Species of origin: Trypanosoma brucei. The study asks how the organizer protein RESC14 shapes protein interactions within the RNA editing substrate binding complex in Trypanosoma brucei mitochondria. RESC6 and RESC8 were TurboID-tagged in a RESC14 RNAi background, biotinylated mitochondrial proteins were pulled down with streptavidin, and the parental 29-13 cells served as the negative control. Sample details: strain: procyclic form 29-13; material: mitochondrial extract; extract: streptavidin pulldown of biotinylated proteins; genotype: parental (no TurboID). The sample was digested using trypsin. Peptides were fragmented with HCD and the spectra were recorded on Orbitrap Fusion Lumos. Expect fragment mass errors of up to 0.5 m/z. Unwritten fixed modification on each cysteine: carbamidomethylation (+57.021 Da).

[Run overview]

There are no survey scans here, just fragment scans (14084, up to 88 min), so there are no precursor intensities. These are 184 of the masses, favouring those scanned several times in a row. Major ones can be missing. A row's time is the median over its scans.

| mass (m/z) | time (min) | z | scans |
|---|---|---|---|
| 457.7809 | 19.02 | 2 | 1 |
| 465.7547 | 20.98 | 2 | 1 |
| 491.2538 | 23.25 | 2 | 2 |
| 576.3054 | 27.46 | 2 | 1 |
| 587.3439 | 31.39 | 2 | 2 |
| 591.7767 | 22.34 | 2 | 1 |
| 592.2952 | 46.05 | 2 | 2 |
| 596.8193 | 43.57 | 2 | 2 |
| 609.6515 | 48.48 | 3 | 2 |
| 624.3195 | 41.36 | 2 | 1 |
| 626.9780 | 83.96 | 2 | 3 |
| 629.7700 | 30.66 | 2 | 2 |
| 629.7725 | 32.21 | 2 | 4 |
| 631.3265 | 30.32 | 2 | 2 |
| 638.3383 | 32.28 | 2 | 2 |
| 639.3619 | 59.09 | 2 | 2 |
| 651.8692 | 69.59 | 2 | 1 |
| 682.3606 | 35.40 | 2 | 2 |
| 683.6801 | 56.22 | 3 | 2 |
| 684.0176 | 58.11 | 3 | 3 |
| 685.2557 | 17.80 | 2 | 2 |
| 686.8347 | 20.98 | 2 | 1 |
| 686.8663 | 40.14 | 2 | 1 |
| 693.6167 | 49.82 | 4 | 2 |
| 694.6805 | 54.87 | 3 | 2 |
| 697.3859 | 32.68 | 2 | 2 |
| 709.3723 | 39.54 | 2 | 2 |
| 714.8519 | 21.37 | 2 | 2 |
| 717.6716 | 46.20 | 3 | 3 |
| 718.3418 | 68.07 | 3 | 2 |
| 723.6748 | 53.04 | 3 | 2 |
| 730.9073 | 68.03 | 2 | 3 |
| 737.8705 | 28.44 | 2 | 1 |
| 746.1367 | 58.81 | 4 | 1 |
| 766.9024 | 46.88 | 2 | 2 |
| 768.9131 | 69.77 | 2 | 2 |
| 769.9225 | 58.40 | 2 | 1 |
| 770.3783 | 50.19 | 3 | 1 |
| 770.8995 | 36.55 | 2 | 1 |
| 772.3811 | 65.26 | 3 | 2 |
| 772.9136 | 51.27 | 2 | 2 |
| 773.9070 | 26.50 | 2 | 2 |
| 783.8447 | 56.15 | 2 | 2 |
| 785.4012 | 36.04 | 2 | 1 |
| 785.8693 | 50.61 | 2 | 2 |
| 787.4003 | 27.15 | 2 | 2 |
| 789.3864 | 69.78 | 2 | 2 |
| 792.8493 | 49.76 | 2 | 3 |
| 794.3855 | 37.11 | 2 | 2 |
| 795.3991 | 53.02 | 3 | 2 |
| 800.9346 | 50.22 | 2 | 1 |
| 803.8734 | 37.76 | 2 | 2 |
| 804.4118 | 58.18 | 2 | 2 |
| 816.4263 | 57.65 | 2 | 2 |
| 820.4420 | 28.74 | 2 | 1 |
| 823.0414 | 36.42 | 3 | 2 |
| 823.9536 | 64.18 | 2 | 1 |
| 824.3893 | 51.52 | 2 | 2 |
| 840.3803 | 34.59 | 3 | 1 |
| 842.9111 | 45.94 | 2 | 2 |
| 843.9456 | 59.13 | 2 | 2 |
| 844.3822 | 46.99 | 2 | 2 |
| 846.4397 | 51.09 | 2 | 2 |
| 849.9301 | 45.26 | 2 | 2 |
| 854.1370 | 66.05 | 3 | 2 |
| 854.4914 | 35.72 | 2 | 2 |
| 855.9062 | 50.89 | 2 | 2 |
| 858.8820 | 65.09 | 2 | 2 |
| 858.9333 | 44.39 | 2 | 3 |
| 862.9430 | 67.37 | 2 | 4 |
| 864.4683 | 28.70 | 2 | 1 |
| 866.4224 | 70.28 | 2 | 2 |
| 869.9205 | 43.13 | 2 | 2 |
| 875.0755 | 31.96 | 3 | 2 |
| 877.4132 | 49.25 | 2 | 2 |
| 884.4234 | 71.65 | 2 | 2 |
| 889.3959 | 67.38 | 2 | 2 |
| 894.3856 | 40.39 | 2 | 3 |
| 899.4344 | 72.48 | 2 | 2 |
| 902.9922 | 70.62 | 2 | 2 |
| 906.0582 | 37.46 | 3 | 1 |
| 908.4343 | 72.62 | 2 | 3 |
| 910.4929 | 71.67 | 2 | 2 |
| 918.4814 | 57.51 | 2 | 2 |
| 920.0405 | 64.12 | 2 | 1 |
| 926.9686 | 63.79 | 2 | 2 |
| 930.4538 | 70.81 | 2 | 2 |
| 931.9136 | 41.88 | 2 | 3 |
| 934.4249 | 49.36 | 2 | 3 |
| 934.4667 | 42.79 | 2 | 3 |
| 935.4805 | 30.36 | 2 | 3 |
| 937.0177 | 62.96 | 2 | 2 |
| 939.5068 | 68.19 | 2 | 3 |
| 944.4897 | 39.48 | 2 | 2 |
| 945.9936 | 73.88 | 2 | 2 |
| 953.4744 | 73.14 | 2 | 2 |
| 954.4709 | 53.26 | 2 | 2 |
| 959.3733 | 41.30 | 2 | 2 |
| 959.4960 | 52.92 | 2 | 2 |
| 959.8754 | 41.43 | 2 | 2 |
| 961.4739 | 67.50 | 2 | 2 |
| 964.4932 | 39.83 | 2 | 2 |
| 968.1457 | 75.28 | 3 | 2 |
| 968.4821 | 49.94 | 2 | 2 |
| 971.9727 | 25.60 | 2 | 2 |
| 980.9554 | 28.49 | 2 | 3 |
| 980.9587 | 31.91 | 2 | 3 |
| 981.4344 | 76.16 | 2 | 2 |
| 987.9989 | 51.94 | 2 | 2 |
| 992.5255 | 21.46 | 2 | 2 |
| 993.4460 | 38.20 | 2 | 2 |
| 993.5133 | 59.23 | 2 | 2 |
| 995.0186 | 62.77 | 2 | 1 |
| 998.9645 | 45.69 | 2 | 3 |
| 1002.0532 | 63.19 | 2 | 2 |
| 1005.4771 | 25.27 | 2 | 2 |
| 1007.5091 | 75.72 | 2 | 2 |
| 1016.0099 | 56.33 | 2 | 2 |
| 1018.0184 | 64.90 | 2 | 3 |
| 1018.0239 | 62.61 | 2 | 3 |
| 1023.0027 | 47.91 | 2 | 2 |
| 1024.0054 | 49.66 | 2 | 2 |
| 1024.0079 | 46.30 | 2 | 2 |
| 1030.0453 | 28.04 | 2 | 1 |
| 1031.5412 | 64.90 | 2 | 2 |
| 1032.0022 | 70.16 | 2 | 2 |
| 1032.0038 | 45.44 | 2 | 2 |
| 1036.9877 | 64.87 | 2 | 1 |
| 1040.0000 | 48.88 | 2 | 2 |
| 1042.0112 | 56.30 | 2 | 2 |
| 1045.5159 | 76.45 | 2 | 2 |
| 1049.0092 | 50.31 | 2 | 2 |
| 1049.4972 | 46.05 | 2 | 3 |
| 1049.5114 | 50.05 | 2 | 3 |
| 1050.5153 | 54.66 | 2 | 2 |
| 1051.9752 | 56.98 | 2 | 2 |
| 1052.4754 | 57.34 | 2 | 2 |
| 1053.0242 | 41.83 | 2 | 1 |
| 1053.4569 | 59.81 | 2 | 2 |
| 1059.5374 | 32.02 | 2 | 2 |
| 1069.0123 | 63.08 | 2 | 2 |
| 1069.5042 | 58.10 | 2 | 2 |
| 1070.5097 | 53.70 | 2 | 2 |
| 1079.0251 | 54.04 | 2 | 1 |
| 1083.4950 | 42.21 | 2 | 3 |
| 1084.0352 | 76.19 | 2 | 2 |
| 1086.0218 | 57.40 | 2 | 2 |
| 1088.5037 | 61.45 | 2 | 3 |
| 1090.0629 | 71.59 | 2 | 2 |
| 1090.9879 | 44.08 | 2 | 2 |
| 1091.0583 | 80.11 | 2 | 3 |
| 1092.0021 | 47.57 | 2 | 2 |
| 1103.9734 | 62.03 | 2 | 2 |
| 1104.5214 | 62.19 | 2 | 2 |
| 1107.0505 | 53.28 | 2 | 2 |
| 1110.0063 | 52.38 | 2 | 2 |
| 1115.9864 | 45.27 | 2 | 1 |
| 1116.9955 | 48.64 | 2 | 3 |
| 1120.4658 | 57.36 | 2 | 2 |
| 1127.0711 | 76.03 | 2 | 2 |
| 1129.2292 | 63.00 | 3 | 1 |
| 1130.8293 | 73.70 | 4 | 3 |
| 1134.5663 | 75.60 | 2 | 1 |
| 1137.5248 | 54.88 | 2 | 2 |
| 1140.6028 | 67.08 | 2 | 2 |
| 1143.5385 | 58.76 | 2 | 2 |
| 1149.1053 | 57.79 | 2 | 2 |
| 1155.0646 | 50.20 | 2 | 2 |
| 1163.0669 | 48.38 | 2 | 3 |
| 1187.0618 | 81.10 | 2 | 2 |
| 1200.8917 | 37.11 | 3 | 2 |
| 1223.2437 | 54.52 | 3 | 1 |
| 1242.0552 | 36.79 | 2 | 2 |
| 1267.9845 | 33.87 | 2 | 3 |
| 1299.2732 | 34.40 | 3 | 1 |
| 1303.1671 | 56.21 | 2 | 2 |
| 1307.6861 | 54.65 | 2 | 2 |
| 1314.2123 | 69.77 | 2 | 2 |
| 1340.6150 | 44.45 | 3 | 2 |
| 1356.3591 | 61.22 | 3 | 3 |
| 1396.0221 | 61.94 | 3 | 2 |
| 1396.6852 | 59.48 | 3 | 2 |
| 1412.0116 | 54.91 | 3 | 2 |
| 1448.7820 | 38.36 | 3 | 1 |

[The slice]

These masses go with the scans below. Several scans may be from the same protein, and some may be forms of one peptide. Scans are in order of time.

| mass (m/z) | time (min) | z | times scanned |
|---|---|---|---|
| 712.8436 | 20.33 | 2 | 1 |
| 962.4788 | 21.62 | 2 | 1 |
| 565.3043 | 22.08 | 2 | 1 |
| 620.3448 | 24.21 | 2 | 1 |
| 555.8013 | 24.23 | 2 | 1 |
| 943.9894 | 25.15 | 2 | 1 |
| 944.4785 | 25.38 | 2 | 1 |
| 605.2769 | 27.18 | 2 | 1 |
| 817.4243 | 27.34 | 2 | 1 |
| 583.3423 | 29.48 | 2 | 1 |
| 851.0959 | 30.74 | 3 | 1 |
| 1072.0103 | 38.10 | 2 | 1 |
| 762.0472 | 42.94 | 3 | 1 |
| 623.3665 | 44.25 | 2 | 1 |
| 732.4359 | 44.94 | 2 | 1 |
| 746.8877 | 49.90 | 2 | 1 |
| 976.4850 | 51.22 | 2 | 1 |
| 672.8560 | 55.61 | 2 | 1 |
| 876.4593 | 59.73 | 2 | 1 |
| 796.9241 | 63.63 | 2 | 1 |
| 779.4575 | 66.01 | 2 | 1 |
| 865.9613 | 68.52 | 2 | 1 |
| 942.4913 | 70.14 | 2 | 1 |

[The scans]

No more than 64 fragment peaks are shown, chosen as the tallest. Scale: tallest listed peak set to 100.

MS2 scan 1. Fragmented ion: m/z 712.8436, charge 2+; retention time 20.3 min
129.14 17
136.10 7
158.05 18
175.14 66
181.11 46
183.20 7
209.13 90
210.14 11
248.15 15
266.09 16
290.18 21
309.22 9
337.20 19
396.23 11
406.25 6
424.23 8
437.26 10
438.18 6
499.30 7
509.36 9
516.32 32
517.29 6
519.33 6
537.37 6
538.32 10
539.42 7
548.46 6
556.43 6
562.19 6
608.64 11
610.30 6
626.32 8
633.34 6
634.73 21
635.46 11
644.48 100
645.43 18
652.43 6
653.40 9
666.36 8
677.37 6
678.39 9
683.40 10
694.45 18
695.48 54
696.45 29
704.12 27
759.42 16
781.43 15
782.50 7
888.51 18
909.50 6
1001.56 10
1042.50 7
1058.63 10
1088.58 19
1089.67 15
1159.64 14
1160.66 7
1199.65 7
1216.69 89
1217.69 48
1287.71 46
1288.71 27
Possible peptides:
1) HAGASLEDKPEDR	very high, 99%
Protein: Uncharacterized protein (Tb06.28P18.470, Q585P4)
Annotated peaks: 175.14 y1, 290.18 y2, 516.32 y4, 759.42 y6, 888.51 y7, 1001.56 y8, 1088.58 y9, 1159.64 y10, 1216.69 y11, 1287.71 y12, 209.13 b2, 266.09 b3, 337.20 b4, 424.23 b5, 537.37 b6, 666.36 b7, 781.43 b8, 909.50 b9, 158.05 y1-NH3, 499.30 y4-NH3, 1199.65 y11-NH3, 635.46 y12-H2O++, 248.15 b3-H2O, 406.25 b5-H2O, 519.33 b6-H2O, 181.11 a2, 309.22 a4, 396.23 a5, 509.36 a6, 644.48 y5 or y12++, 704.12 precursor-H2O++, 517.29 y4 13C, 782.50 b8 13C, 1089.67 y9 13C, 1160.66 y10 13C, 1217.69 y11 13C, 1288.71 y12 13C

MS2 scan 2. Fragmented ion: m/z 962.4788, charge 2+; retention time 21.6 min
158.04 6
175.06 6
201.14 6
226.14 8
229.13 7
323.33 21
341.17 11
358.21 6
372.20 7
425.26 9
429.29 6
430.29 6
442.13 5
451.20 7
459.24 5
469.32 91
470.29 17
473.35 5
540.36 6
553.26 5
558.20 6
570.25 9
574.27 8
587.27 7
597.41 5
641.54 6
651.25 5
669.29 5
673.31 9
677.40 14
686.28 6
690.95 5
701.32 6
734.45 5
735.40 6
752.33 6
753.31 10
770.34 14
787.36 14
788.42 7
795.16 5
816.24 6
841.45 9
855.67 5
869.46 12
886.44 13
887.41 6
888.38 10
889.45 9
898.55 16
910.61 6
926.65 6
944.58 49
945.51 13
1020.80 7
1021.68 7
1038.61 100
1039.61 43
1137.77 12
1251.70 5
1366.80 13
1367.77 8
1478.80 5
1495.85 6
Possible peptides:
1) VTNNEDNVPENTQPPKK	very high, 99%
Protein: Uncharacterized protein (Tb10.61.2190, Q388F0)
Annotated peaks: 372.20 y3, 469.32 y4, 597.41 y5, 1038.61 y9, 1137.77 y10, 1251.70 y11, 1366.80 y12, 1495.85 y13, 201.14 b2, 429.29 b4, 558.20 b5, 673.31 b6, 787.36 b7, 886.44 b8, 1478.80 y13-NH3, 540.36 b5-H2O, 770.34 b7-NH3, 869.46 b8-NH3, 470.29 y4 13C, 788.42 b7 13C, 887.41 b8 13C, 1039.61 y9 13C, 1367.77 y12 13C

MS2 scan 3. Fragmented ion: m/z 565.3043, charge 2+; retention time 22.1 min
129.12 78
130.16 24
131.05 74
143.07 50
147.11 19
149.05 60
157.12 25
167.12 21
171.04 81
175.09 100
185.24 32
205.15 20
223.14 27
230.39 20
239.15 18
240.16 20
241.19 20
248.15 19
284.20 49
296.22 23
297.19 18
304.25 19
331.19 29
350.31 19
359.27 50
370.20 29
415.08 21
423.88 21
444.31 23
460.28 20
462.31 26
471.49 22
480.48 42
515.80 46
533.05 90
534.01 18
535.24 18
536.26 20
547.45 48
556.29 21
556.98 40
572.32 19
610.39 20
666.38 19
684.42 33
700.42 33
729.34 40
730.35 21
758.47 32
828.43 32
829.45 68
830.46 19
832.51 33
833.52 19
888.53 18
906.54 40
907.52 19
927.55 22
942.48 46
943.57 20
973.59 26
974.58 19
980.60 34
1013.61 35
Possible peptides:
1) VALEQERER	very high, 99%
Protein: Cilia- and flagella-associated protein 45 (Tb08.4A8.180, Q57UZ3)
Annotated peaks: 175.09 y1, 304.25 y2, 460.28 y3, 359.27 y5++, 423.88 y6++, 480.48 y7++, 515.80 y8++, 171.04 b2, 284.20 b3, 157.12 y1-H2O, 572.32 y4-NH3, 143.07 a2, 556.29 precursor-H2O++

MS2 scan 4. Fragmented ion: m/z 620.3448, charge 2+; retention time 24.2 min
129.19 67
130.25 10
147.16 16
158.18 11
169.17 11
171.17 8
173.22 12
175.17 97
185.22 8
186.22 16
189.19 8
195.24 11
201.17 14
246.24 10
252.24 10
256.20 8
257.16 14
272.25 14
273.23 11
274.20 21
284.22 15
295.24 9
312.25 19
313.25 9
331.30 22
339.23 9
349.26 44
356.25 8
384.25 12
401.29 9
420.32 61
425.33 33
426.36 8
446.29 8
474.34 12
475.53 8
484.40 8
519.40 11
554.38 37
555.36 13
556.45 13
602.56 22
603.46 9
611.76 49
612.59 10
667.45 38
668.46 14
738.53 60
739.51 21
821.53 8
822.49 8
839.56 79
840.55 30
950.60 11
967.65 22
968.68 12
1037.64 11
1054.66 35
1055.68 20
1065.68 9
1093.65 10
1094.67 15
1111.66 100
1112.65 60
Possible peptides:
1) KGSQTAIELHR	very high, 99%
Protein: ATP-dependent 6-phosphofructokinase (pfk, O15648)
Annotated peaks: 175.17 y1, 312.25 y2, 425.33 y3, 554.38 y4, 667.45 y5, 738.53 y6, 839.56 y7, 420.32 y7++, 967.65 y8, 1054.66 y9, 1111.66 y10, 186.22 b2, 273.23 b3, 401.29 b4, 1065.68 b10, 295.24 y2-NH3, 821.53 y7-H2O, 822.49 y7-NH3, 950.60 y8-NH3, 1093.65 y10-H2O, 1094.67 y10-NH3, 169.17 b2-NH3, 256.20 b3-NH3, 384.25 b4-NH3, 474.34 a5, 158.18 a2 or y1-NH3, 1037.64 y9-NH3 or a10, 611.76 precursor-H2O++, 426.36 y3 13C, 739.51 y6 13C, 840.55 y7 13C, 968.68 y8 13C, 1055.68 y9 13C, 1112.65 y10 13C

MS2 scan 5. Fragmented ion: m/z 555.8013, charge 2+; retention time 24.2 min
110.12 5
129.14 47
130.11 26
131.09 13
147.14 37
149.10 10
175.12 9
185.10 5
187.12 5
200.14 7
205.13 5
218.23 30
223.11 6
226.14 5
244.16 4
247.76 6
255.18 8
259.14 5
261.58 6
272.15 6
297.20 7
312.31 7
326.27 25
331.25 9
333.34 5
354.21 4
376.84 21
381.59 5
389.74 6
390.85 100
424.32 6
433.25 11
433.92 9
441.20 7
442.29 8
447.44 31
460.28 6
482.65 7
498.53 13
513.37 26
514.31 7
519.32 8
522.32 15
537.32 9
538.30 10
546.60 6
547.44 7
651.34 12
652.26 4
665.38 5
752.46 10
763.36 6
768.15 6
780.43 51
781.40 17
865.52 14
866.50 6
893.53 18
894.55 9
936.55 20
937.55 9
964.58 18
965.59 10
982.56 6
Possible peptides:
1) DRLHEELAK	very high, 99%
Protein: ATP-dependent 6-phosphofructokinase (pfk, O15648)
Annotated peaks: 147.14 y1, 218.23 y2, 331.25 y3, 460.28 y4, 498.53 y8++, 272.15 b2, 522.32 b4, 651.34 b5, 326.27 b5++, 780.43 b6, 390.85 b6++, 893.53 b7, 447.44 b7++, 964.58 b8, 129.14 y1-H2O, 200.14 y2-H2O, 442.29 y4-H2O, 255.18 b2-NH3, 763.36 b6-NH3, 244.16 a2, 752.46 a6, 865.52 a7, 936.55 a8, 110.12 imm(H), 652.26 b5 13C, 781.40 b6 13C, 894.55 b7 13C, 965.59 b8 13C

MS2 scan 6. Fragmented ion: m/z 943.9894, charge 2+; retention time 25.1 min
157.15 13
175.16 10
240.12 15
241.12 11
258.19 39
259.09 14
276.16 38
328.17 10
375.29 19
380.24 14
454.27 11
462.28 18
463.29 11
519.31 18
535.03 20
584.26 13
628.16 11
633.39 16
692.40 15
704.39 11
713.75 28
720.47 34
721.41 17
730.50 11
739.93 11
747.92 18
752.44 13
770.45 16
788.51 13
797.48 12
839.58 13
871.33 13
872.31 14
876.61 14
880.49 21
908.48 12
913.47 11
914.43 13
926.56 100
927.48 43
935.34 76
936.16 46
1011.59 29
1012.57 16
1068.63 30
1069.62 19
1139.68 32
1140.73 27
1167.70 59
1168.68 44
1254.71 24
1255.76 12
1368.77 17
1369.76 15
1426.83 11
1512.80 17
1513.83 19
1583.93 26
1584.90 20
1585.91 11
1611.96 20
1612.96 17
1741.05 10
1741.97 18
Possible peptides:
1) RPTVGGPSSTAGVSNGSVEK	very high, 99%
Protein: Fatty acid elongase 1 (ELO1, Q57UP8)
Annotated peaks: 276.16 y2, 375.29 y3, 462.28 y4, 519.31 y5, 633.39 y6, 720.47 y7, 876.61 y9, 454.27 b4, 752.44 b8, 839.58 b9, 1011.59 b11, 1068.63 b12, 535.03 b12++, 1167.70 b13, 1254.71 b14, 1368.77 b15, 1512.80 b17, 1611.96 b18, 1741.05 b19, 258.19 y2-H2O, 1139.68 a13, 935.34 precursor-H2O++, 721.41 y7 13C, 1012.57 b11 13C, 1069.62 b12 13C, 1168.68 b13 13C, 1255.76 b14 13C, 1369.76 b15 13C, 1513.83 b17 13C, 1612.96 b18 13C

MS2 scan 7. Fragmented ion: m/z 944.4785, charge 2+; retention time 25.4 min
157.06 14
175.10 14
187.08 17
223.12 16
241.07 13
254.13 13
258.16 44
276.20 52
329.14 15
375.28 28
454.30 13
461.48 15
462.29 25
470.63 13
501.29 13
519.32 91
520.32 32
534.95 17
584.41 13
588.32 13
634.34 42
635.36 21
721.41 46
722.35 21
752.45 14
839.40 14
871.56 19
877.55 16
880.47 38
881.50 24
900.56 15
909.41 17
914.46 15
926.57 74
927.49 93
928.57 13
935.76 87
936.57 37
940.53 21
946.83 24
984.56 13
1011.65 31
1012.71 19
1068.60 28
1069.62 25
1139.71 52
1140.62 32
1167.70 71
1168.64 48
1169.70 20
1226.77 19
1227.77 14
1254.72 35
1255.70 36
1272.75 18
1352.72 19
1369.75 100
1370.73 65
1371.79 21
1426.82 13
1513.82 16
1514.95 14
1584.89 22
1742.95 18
Against scan 6, the neutral mass is about 0.98 Da heavier. Recurring here: scan 6's b12, b12++, b13, b14, y2, y3, y4 and y5.
Possible peptides:
1) RPTVGGPSSTAGVSN(+0.98)GSVEK	very high, 99%
Protein: Fatty acid elongase 1 (ELO1, Q57UP8)
Annotated peaks: 276.20 y2, 375.28 y3, 462.29 y4, 519.32 y5, 634.34 y6, 721.41 y7, 877.55 y9, 254.13 b2, 454.30 b4, 752.45 b8, 839.40 b9, 940.53 b10, 1011.65 b11, 1068.60 b12, 534.95 b12++, 1167.70 b13, 584.41 b13++, 1254.72 b14, 1369.75 b15, 1426.82 b16, 1513.82 b17, 871.56 b19++, 258.16 y2-H2O, 501.29 y5-H2O, 1352.72 b15-NH3, 1584.89 a18, 935.76 precursor-H2O++, 520.32 y5 13C, 635.36 y6 13C, 722.35 y7 13C, 1012.71 b11 13C, 1168.64 b13 13C, 1370.73 b15 13C, 1514.95 b17 13C

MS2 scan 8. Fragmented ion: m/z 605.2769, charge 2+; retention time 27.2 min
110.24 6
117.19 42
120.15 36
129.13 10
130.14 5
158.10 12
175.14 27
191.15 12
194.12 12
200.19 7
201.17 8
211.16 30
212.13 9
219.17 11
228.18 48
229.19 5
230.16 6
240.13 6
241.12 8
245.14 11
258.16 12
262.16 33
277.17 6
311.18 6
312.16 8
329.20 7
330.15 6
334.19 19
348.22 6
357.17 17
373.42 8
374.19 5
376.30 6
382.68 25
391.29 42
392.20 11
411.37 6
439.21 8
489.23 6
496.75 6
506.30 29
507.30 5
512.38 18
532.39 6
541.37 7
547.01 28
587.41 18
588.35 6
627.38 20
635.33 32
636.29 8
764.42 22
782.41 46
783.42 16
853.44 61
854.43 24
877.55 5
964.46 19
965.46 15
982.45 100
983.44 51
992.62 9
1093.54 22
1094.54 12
Possible peptides:
1) VQEAFEDESR	very high, 99%
Protein: EF-hand domain-containing protein (Tb03.28C22.730, Q57WB3)
Annotated peaks: 175.14 y1, 262.16 y2, 391.29 y3, 506.30 y4, 635.33 y5, 782.41 y6, 853.44 y7, 982.45 y8, 228.18 b2, 357.17 b3, 158.10 y1-NH3, 245.14 y2-NH3, 489.23 y4-NH3, 764.42 y6-H2O, 382.68 y6-H2O++, 964.46 y8-H2O, 1093.54 y9-NH3, 211.16 b2-NH3, 411.37 b4-NH3, 200.19 a2, 329.20 a3, 120.15 imm(F), 392.20 y3 13C, 507.30 y4 13C, 636.29 y5 13C, 783.42 y6 13C, 854.43 y7 13C, 983.44 y8 13C, 1094.54 y9-NH3 13C

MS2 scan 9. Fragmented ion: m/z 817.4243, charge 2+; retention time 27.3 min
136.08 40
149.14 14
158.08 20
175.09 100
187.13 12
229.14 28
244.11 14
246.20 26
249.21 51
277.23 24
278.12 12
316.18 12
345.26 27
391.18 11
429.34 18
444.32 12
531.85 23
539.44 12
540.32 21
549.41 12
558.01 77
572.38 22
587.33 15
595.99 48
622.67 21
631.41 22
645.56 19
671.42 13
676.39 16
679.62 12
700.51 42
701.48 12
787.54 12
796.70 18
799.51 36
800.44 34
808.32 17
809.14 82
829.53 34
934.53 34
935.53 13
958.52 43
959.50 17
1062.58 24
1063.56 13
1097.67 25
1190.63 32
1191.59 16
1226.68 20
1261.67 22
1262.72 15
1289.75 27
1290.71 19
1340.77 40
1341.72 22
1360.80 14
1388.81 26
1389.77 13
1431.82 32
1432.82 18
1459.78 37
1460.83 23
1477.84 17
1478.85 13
Possible peptides:
1) LYNEREEQQVVAR	very high, 99%
Protein: Cilia- and flagella-associated protein 45 (Tb08.4A8.180, Q57UZ3)
Annotated peaks: 175.09 y1, 246.20 y2, 345.26 y3, 444.32 y4, 572.38 y5, 700.51 y6, 829.53 y7, 958.52 y8, 558.01 y9++, 622.67 y10++, 679.62 y11++, 277.23 b2, 391.18 b3, 676.39 b5, 934.53 b7, 1062.58 b8, 531.85 b8++, 1190.63 b9, 595.99 b9++, 1289.75 b10, 645.56 b10++, 1388.81 b11, 1459.78 b12, 158.08 y1-NH3, 229.14 y2-NH3, 1097.67 y9-NH3, 1226.68 y10-NH3, 1340.77 y11-NH3, 787.54 b6-H2O, 249.21 a2, 1261.67 a10, 1360.80 a11, 808.32 precursor-H2O++, 136.08 imm(Y), 701.48 y6 13C, 935.53 b7 13C, 959.50 y8 13C, 1063.56 b8 13C, 1191.59 b9 13C, 1290.71 b10 13C, 1341.72 y11-NH3 13C, 1389.77 b11 13C, 1460.83 b12 13C

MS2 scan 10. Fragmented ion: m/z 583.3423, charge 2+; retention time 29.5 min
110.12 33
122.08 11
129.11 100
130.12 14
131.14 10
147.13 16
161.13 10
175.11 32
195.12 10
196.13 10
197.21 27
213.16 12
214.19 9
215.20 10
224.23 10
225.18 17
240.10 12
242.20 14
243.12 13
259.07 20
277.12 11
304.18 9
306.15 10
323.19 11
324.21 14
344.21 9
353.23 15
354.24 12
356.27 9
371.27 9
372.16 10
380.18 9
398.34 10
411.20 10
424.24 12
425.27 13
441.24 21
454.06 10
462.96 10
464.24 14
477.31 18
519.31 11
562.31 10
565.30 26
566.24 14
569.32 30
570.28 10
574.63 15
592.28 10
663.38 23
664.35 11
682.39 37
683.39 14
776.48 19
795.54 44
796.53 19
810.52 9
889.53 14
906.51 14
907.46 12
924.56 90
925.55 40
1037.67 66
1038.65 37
Possible peptides:
1) KLELLQHER	very high, 99%
Protein: Cilia- and flagella-associated protein 45 (Tb08.4A8.180, Q57UZ3)
Annotated peaks: 175.11 y1, 304.18 y2, 441.24 y3, 569.32 y4, 682.39 y5, 795.54 y6, 398.34 y6++, 924.56 y7, 462.96 y7++, 1037.67 y8, 519.31 y8++, 242.20 b2, 371.27 b3, 424.24 y3-NH3, 906.51 y7-H2O, 224.23 b2-H2O, 225.18 b2-NH3, 353.23 b3-H2O, 574.63 precursor-H2O++, 110.12 imm(H), 570.28 y4 13C, 683.39 y5 13C, 796.53 y6 13C, 925.55 y7 13C, 1038.65 y8 13C

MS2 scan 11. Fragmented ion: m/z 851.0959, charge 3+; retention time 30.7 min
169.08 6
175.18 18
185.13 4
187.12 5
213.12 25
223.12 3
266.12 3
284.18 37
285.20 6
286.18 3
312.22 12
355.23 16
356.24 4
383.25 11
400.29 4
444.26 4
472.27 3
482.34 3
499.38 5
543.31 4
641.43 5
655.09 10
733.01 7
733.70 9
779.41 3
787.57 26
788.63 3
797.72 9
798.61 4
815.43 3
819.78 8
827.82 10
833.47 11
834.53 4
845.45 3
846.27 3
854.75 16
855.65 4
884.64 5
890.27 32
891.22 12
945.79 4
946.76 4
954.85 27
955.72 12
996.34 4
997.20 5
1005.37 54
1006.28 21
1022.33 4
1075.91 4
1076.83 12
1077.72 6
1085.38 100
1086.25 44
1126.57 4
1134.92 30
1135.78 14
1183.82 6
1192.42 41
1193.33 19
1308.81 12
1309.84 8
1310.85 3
Possible peptides:
1) APDVCTEANERPPTESGVAAPVKR	very high, 99%
Protein: EF-hand domain-containing protein (Tb03.28C22.730, Q57WB3)
Annotated peaks: 175.18 y1, 499.38 y4, 641.43 y6, 884.64 y9, 1308.81 y13, 655.09 y13++, 733.01 y14++, 854.75 y16++, 890.27 y17++, 954.85 y18++, 1005.37 y19++, 1085.38 y20++, 1134.92 y21++, 1192.42 y22++, 827.82 y23+++, 169.08 b2, 284.18 b3, 383.25 b4, 543.31 b5, 482.34 y4-NH3, 266.12 b3-H2O, 355.23 a4, 797.72 y15++ or y8, 1309.84 y13 13C

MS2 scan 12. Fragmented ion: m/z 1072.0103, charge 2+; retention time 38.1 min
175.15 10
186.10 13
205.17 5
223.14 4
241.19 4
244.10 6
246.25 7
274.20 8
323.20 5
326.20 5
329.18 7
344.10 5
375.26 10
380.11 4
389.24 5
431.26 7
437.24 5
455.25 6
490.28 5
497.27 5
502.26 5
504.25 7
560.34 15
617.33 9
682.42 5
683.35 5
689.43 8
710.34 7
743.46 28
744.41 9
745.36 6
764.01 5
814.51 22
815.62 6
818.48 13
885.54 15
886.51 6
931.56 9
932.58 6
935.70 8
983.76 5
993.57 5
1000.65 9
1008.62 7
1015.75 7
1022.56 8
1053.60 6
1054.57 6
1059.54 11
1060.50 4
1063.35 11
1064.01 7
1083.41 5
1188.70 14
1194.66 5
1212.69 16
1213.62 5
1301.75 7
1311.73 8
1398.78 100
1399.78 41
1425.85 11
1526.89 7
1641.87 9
Possible peptides:
1) LCGGNDKPLEQIEEEQQR	very high, 99%
Protein: Cilia- and flagella-associated protein 45 (Tb08.4A8.180, Q57UZ3)
Annotated peaks: 175.15 y1, 431.26 y3, 560.34 y4, 689.43 y5, 818.48 y6, 931.56 y7, 1059.54 y8, 1188.70 y9, 1301.75 y10, 1398.78 y11, 1526.89 y12, 764.01 y12++, 1641.87 y13, 935.70 y16++, 1015.75 y17++, 274.20 b2, 502.26 b5, 617.33 b6, 1212.69 b11, 1194.66 b11-H2O, 246.25 a2, 814.51 a8, 1063.35 precursor-H2O++, 932.58 y7 13C, 1060.50 y8 13C, 1213.62 b11 13C, 1399.78 y11 13C

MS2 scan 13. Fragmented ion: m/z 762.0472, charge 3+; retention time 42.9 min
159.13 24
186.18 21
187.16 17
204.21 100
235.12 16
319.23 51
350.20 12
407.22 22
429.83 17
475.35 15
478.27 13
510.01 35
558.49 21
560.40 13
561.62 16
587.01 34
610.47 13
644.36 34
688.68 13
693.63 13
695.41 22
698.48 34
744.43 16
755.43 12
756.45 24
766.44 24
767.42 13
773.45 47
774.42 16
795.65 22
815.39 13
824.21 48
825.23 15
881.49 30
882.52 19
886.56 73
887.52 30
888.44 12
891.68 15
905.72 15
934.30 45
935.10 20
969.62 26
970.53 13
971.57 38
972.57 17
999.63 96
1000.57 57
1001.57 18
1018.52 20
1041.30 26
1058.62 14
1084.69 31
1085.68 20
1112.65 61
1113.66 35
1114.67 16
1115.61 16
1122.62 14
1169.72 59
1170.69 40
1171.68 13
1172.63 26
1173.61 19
Possible peptides:
1) SVGREDELLIGPHDAGYGVDGK	very high, 99%
Protein: P27 protein (Tb11.0400, Q4FKG8)
Annotated peaks: 204.21 y2, 319.23 y3, 475.35 y5, 695.41 y7, 766.44 y8, 881.49 y9, 1018.52 y10, 510.01 y10++, 1115.61 y11, 558.49 y11++, 1172.63 y12, 587.01 y12++, 644.36 b6, 773.45 b7, 886.56 b8, 999.63 b9, 1112.65 b10, 1169.72 b11, 795.65 b15++, 824.21 b16++, 905.72 b17++, 934.30 b18++, 1041.30 b20++, 186.18 y2-H2O, 755.43 b7-H2O, 693.63 b13-H2O++, 159.13 a2, 1084.69 a10, 767.42 y8 13C, 774.42 b7 13C, 882.52 y9 13C, 887.52 b8 13C, 1000.57 b9 13C, 1113.66 b10 13C, 1170.69 b11 13C, 1173.61 y12 13C

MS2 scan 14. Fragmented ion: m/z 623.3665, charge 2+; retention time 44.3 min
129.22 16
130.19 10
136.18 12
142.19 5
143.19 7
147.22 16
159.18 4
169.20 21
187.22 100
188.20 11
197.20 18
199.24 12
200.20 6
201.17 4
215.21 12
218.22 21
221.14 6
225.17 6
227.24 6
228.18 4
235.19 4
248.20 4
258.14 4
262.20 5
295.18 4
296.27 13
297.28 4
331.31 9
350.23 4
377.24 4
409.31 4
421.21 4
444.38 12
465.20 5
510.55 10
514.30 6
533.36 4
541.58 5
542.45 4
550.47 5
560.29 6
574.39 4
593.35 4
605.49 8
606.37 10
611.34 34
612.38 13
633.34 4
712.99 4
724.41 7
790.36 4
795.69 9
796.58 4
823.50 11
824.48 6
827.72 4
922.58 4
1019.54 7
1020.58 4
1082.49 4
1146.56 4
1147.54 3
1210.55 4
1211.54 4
Possible peptides:
1) ILPVVIPHDDK	very high, 99%
Protein: P27 protein (Tb11.0400, Q4FKG8)
Annotated peaks: 147.22 y1, 262.20 y2, 377.24 y3, 514.30 y4, 611.34 y5, 724.41 y6, 823.50 y7, 922.58 y8, 1019.54 y9, 510.55 y9++, 227.24 b2, 129.22 y1-H2O, 593.35 y5-H2O, 199.24 a2, 296.27 a3, 612.38 y5 13C, 824.48 y7 13C, 1020.58 y9 13C

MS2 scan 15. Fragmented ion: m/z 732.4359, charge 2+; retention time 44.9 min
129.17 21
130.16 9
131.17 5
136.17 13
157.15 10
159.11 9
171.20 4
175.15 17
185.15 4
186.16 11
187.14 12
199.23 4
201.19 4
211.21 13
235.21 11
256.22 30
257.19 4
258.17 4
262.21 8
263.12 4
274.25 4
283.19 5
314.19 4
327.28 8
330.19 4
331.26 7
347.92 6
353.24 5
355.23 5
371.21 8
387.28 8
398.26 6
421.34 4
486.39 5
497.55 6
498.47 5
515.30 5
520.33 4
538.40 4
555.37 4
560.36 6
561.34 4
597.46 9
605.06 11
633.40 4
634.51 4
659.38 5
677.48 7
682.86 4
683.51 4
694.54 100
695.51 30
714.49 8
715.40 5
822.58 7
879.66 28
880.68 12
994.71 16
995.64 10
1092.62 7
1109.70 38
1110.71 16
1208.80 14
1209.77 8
Possible peptides:
1) VGVVDDGKPPLLVR	very high, 99%
Protein: EF-hand domain-containing protein (Tb03.28C22.730, Q57WB3)
Annotated peaks: 175.15 y1, 274.25 y2, 387.28 y3, 597.46 y5, 694.54 y6, 822.58 y7, 879.66 y8, 994.71 y9, 1109.70 y10, 555.37 y10++, 1208.80 y11, 605.06 y11++, 157.15 b2, 256.22 b3, 355.23 b4, 677.48 y6-NH3, 1092.62 y10-NH3, 129.17 a2, 327.28 a4, 695.51 y6 13C, 880.68 y8 13C, 995.64 y9 13C, 1110.71 y10 13C, 1209.77 y11 13C

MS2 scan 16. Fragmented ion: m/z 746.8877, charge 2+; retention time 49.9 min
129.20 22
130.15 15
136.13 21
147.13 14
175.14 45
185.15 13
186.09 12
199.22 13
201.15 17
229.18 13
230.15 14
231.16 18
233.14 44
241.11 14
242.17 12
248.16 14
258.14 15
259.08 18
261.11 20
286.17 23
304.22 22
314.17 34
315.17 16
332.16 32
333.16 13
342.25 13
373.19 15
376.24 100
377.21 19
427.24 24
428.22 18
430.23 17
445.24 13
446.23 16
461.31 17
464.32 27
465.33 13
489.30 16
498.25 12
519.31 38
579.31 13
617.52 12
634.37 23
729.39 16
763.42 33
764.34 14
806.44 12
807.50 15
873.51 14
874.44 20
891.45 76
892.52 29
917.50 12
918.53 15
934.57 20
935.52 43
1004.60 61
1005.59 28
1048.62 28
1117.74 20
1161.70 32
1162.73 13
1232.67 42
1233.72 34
Possible peptides:
1) LFDLLQEDSKER	very high, 99%
Protein: EF-hand domain-containing protein (Tb03.28C22.730, Q57WB3)
Annotated peaks: 175.14 y1, 304.22 y2, 519.31 y4, 634.37 y5, 763.42 y6, 891.45 y7, 446.23 y7++, 1004.60 y8, 1117.74 y9, 1232.67 y10, 261.11 b2, 376.24 b3, 489.30 b4, 286.17 y2-H2O, 874.44 y7-NH3, 233.14 a2, 461.31 a4, 377.21 b3 13C, 764.34 y6 13C, 892.52 y7 13C, 1005.59 y8 13C, 1233.72 y10 13C

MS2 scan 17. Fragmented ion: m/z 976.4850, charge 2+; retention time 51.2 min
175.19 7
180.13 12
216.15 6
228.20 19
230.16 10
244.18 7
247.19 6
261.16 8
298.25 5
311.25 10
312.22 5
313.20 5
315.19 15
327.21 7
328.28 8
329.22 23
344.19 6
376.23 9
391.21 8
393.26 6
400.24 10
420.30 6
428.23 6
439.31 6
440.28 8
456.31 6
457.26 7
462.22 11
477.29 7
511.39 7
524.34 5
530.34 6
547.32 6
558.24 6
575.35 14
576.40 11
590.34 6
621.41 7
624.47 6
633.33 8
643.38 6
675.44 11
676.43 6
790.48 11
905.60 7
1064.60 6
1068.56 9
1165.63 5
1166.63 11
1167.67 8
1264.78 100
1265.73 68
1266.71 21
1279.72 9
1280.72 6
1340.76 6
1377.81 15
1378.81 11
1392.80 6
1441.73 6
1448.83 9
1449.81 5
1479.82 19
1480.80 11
Possible peptides:
1) LM(+15.99)DQALPVYDDVVTGSGR	very high, 99%
Protein: Cytochrome-c oxidase (Tb10.70.2320, Q38BB3)
Annotated peaks: 175.19 y1, 477.29 y5, 576.40 y6, 675.44 y7, 790.48 y8, 905.60 y9, 1068.56 y10, 1264.78 y12, 1377.81 y13, 1448.83 y14, 261.16 b2, 575.35 b5, 244.18 b2-NH3, 558.24 b5-NH3, 547.32 a5, 376.23 y4 or b3, 676.43 y7 13C, 1265.73 y12 13C, 1378.81 y13 13C, 1449.81 y14 13C

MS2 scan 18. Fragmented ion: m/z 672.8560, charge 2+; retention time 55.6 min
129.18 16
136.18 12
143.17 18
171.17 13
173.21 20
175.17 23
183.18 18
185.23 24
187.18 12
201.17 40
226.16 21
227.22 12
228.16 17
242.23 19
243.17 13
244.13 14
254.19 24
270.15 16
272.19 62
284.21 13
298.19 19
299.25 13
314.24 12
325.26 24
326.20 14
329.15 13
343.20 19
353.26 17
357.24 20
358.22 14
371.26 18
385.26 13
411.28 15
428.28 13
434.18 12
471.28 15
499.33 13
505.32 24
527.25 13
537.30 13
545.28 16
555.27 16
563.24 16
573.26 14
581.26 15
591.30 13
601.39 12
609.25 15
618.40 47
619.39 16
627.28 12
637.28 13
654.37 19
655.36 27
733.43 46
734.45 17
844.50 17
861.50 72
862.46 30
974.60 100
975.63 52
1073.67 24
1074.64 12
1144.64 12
Possible peptides:
1) EAAVLQDLAQMR	very high, 99%
Protein: Cilia- and flagella-associated protein 45 (Tb08.4A8.180, Q57UZ3)
Annotated peaks: 175.17 y1, 434.18 y3, 505.32 y4, 618.40 y5, 733.43 y6, 861.50 y7, 974.60 y8, 1073.67 y9, 1144.64 y10, 201.17 b2, 272.19 b3, 371.26 b4, 601.39 y5-NH3, 844.50 y7-NH3, 183.18 b2-H2O, 254.19 b3-H2O, 353.26 b4-H2O, 173.21 a2, 244.13 a3, 343.20 a4, 619.39 y5 13C, 734.45 y6 13C, 862.46 y7 13C, 975.63 y8 13C, 1074.64 y9 13C

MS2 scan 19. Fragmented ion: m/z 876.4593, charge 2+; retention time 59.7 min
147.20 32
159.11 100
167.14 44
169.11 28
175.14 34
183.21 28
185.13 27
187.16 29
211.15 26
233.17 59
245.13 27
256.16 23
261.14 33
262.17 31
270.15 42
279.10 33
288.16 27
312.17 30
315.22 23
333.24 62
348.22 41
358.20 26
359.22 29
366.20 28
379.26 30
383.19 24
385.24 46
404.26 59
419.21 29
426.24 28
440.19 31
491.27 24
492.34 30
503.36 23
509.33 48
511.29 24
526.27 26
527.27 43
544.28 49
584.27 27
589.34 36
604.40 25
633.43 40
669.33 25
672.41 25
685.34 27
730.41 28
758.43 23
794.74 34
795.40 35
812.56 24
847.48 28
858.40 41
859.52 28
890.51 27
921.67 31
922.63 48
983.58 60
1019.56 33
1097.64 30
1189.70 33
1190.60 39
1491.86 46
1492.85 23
Possible peptides:
1) YPPIALNPDVYQSFK	very high, 99%
Protein: NADH-cytochrome b5 reductase (Tb11.02.1230, Q386D7)
Annotated peaks: 147.20 y1, 509.33 y4, 672.41 y5, 983.58 y8, 1097.64 y9, 1491.86 y13, 795.40 y14++, 261.14 b2, 358.20 b3, 491.27 y4-H2O, 233.17 a2, 492.34 y4-NH3 or y8++, 1492.85 y13 13C

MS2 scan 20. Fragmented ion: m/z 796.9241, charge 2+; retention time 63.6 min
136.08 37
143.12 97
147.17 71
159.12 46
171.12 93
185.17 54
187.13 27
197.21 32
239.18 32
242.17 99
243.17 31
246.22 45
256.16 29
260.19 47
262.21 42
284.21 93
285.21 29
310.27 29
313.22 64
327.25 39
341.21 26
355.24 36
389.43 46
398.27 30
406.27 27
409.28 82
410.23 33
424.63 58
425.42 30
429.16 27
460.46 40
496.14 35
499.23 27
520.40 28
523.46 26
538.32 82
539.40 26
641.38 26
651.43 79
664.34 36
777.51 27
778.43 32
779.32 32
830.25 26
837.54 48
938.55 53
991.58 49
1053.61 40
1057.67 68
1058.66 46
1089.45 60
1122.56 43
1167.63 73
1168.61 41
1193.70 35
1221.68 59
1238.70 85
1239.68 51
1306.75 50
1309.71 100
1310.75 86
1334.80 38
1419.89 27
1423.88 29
Possible peptides:
1) LGIAANDTWLEYVK	very high, 99%
Protein: P27 protein (Tb11.0400, Q4FKG8)
Annotated peaks: 147.17 y1, 246.22 y2, 409.28 y3, 538.32 y4, 651.43 y5, 837.54 y6, 938.55 y7, 1053.61 y8, 1167.63 y9, 1238.70 y10, 1309.71 y11, 171.12 b2, 284.21 b3, 355.24 b4, 520.40 y4-H2O, 523.46 b6-NH3, 143.12 a2, 256.16 a3, 327.25 a4, 398.27 a5, 136.08 imm(Y), 159.12 imm(W), 539.40 y4 13C, 1168.61 y9 13C, 1239.68 y10 13C, 1310.75 y11 13C

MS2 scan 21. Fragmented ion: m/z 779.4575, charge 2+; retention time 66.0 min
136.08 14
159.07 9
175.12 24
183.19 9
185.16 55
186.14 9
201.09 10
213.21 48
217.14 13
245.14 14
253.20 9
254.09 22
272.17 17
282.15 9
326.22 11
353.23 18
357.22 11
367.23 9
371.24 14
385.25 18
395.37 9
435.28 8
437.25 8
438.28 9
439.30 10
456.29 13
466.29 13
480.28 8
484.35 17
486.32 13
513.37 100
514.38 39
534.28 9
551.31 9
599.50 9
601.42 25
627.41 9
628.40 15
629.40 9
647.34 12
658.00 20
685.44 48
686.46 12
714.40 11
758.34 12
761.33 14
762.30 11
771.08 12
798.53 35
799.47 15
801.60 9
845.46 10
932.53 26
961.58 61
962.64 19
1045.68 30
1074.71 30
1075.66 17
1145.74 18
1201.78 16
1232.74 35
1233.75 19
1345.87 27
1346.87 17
Possible peptides:
1) IVLSALYIGDGPLAR	very high, 99%
Protein: CDP-diacylglycerol--glycerol-3-phosphate 3-phosphatidyltransferase (Tb08.26N11.70, Q582B0)
Annotated peaks: 175.12 y1, 456.29 y4, 513.37 y5, 628.40 y6, 685.44 y7, 798.53 y8, 961.58 y9, 1074.71 y10, 1145.74 y11, 1232.74 y12, 1345.87 y13, 213.21 b2, 326.22 b3, 484.35 b5, 1045.68 b10, 438.28 y4-H2O, 439.30 y4-NH3, 395.37 b4-H2O, 466.29 b5-H2O, 185.16 a2, 136.08 imm(Y), 514.38 y5 13C, 686.46 y7 13C, 799.47 y8 13C, 962.64 y9 13C, 1075.66 y10 13C, 1233.75 y12 13C, 1346.87 y13 13C

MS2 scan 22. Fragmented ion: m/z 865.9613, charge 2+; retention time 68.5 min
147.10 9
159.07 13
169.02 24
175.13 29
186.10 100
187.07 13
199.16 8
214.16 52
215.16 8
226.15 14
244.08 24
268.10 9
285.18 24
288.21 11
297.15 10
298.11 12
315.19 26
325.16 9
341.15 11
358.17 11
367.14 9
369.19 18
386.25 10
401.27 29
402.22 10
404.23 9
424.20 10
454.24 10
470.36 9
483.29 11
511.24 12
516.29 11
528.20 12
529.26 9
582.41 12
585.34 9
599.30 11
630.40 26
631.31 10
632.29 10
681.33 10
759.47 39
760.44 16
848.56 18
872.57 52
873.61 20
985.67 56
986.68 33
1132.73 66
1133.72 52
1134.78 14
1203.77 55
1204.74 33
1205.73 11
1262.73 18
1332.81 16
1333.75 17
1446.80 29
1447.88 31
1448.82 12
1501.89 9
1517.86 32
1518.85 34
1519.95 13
Possible peptides:
1) NVANEAFLLENDLIR	very high, 99%
Protein: Coiled-coil domain-containing protein 40 (Tb10.26.0760, Q389L4)
Annotated peaks: 175.13 y1, 288.21 y2, 401.27 y3, 516.29 y4, 630.40 y5, 759.47 y6, 872.57 y7, 985.67 y8, 1132.73 y9, 1203.77 y10, 1332.81 y11, 1446.80 y12, 1517.86 y13, 214.16 b2, 285.18 b3, 528.20 b5, 599.30 b6, 268.10 b3-NH3, 511.24 b5-NH3, 582.41 b6-NH3, 186.10 a2, 402.22 y3 13C, 631.31 y5 13C, 760.44 y6 13C, 873.61 y7 13C, 986.68 y8 13C, 1133.72 y9 13C, 1204.74 y10 13C, 1447.88 y12 13C, 1518.85 y13 13C

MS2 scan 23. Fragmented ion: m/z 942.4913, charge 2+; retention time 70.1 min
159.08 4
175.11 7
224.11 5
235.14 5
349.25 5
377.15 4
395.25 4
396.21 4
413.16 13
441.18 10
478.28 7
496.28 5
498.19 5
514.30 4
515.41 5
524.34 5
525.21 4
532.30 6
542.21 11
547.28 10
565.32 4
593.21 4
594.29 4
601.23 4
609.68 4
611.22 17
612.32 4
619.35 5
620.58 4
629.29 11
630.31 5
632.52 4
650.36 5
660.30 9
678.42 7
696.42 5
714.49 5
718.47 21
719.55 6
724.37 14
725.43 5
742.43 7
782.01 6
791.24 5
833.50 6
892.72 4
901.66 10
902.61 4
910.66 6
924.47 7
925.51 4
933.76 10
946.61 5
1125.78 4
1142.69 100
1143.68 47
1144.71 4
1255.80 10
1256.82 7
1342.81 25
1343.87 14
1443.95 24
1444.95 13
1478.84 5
Possible peptides:
1) (+42.01)-M(+15.99)NHTSIPVIDVSPLFR	very high, 99%
Protein: Iron/ascorbate oxidoreductase family protein, putative (Tb07.30D13.200, Q57TY7)
Annotated peaks: 175.11 y1, 532.30 y4, 619.35 y5, 718.47 y6, 833.50 y7, 946.61 y8, 1142.69 y10, 1255.80 y11, 1342.81 y12, 1443.95 y13, 441.18 b3, 542.21 b4, 629.29 b5, 742.43 b6, 515.41 y4-NH3, 524.34 b4-H2O, 611.22 b5-H2O, 724.37 b6-H2O, 413.16 a3, 601.23 a5, 933.76 precursor-H2O++, 630.31 b5 13C, 719.55 y6 13C, 1143.68 y10 13C, 1256.82 y11 13C, 1343.87 y12 13C, 1444.95 y13 13C

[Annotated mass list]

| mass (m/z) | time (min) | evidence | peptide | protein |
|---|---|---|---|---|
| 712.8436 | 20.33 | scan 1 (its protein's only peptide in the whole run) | HAGASLEDKPEDR | Tb06.28P18.470 (rests on one peptide) |
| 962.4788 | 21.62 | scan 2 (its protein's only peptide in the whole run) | VTNNEDNVPENTQPPKK | Uncharacterized protein (Q388F0) (rests on one peptide) |
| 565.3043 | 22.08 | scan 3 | VALEQERER | Tb08.4A8.180 |
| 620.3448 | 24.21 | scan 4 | KGSQTAIELHR | pfk |
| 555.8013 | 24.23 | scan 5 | DRLHEELAK | pfk |
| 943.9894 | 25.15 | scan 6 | RPTVGGPSSTAGVSNGSVEK | ELO1 |
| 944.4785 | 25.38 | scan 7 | RPTVGGPSSTAGVSN(+0.98)GSVEK | ELO1 |
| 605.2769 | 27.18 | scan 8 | VQEAFEDESR | Tb03.28C22.730 |
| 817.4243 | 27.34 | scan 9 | LYNEREEQQVVAR | Tb08.4A8.180 |
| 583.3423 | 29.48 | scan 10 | KLELLQHER | Tb08.4A8.180 |
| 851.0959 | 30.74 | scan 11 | APDVCTEANERPPTESGVAAPVKR | Tb03.28C22.730 |
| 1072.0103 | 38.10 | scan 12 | LCGGNDKPLEQIEEEQQR | Tb08.4A8.180 |
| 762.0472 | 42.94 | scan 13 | SVGREDELLIGPHDAGYGVDGK | P27 protein (Q4FKG8) |
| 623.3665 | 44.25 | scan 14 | ILPVVIPHDDK | P27 protein (Q4FKG8) |
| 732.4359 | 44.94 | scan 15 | VGVVDDGKPPLLVR | Tb03.28C22.730 |
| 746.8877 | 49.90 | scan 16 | LFDLLQEDSKER | Tb03.28C22.730 |
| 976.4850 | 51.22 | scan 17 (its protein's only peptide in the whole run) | LM(+15.99)DQALPVYDDVVTGSGR | Cytochrome-c oxidase (Q38BB3) (rests on one peptide) |
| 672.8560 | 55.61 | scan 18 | EAAVLQDLAQMR | Tb08.4A8.180 |
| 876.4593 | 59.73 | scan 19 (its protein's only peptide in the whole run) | YPPIALNPDVYQSFK | NADH-cytochrome b5 reductase (Q386D7) (rests on one peptide) |
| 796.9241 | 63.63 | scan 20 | LGIAANDTWLEYVK | P27 protein (Q4FKG8) |
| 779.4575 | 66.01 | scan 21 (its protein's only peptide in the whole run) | IVLSALYIGDGPLAR | Tb08.26N11.70 (rests on one peptide) |
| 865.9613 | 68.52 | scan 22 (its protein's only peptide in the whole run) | NVANEAFLLENDLIR | Coiled-coil domain-containing protein 40 (Q389L4) (rests on one peptide) |
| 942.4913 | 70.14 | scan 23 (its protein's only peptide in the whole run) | (+42.01)-M(+15.99)NHTSIPVIDVSPLFR | Tb07.30D13.200 (rests on one peptide) |

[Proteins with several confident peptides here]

- Scans 3, 9, 10, 12 and 18: 5 peptides of Cilia- and flagella-associated protein 45 (Tb08.4A8.180, Q57UZ3). These scans cover residues 90-107, 176-188, 209-217, 347-358 and 389-397 of its 483 residues.
- Scans 4 and 5: 2 peptides of ATP-dependent 6-phosphofructokinase (pfk, O15648). These scans cover residues 145-155 and 478-486 of its 487 residues.
- Scans 8, 11, 15 and 16: 4 peptides of EF-hand domain-containing protein (Tb03.28C22.730, Q57WB3). These scans cover residues 12-47, 165-178 and 254-263 of its 286 residues.
- Scans 13, 14 and 20: 3 peptides of P27 protein (Tb11.0400, Q4FKG8). These scans cover residues 181-216 and 219-229 of its 241 residues.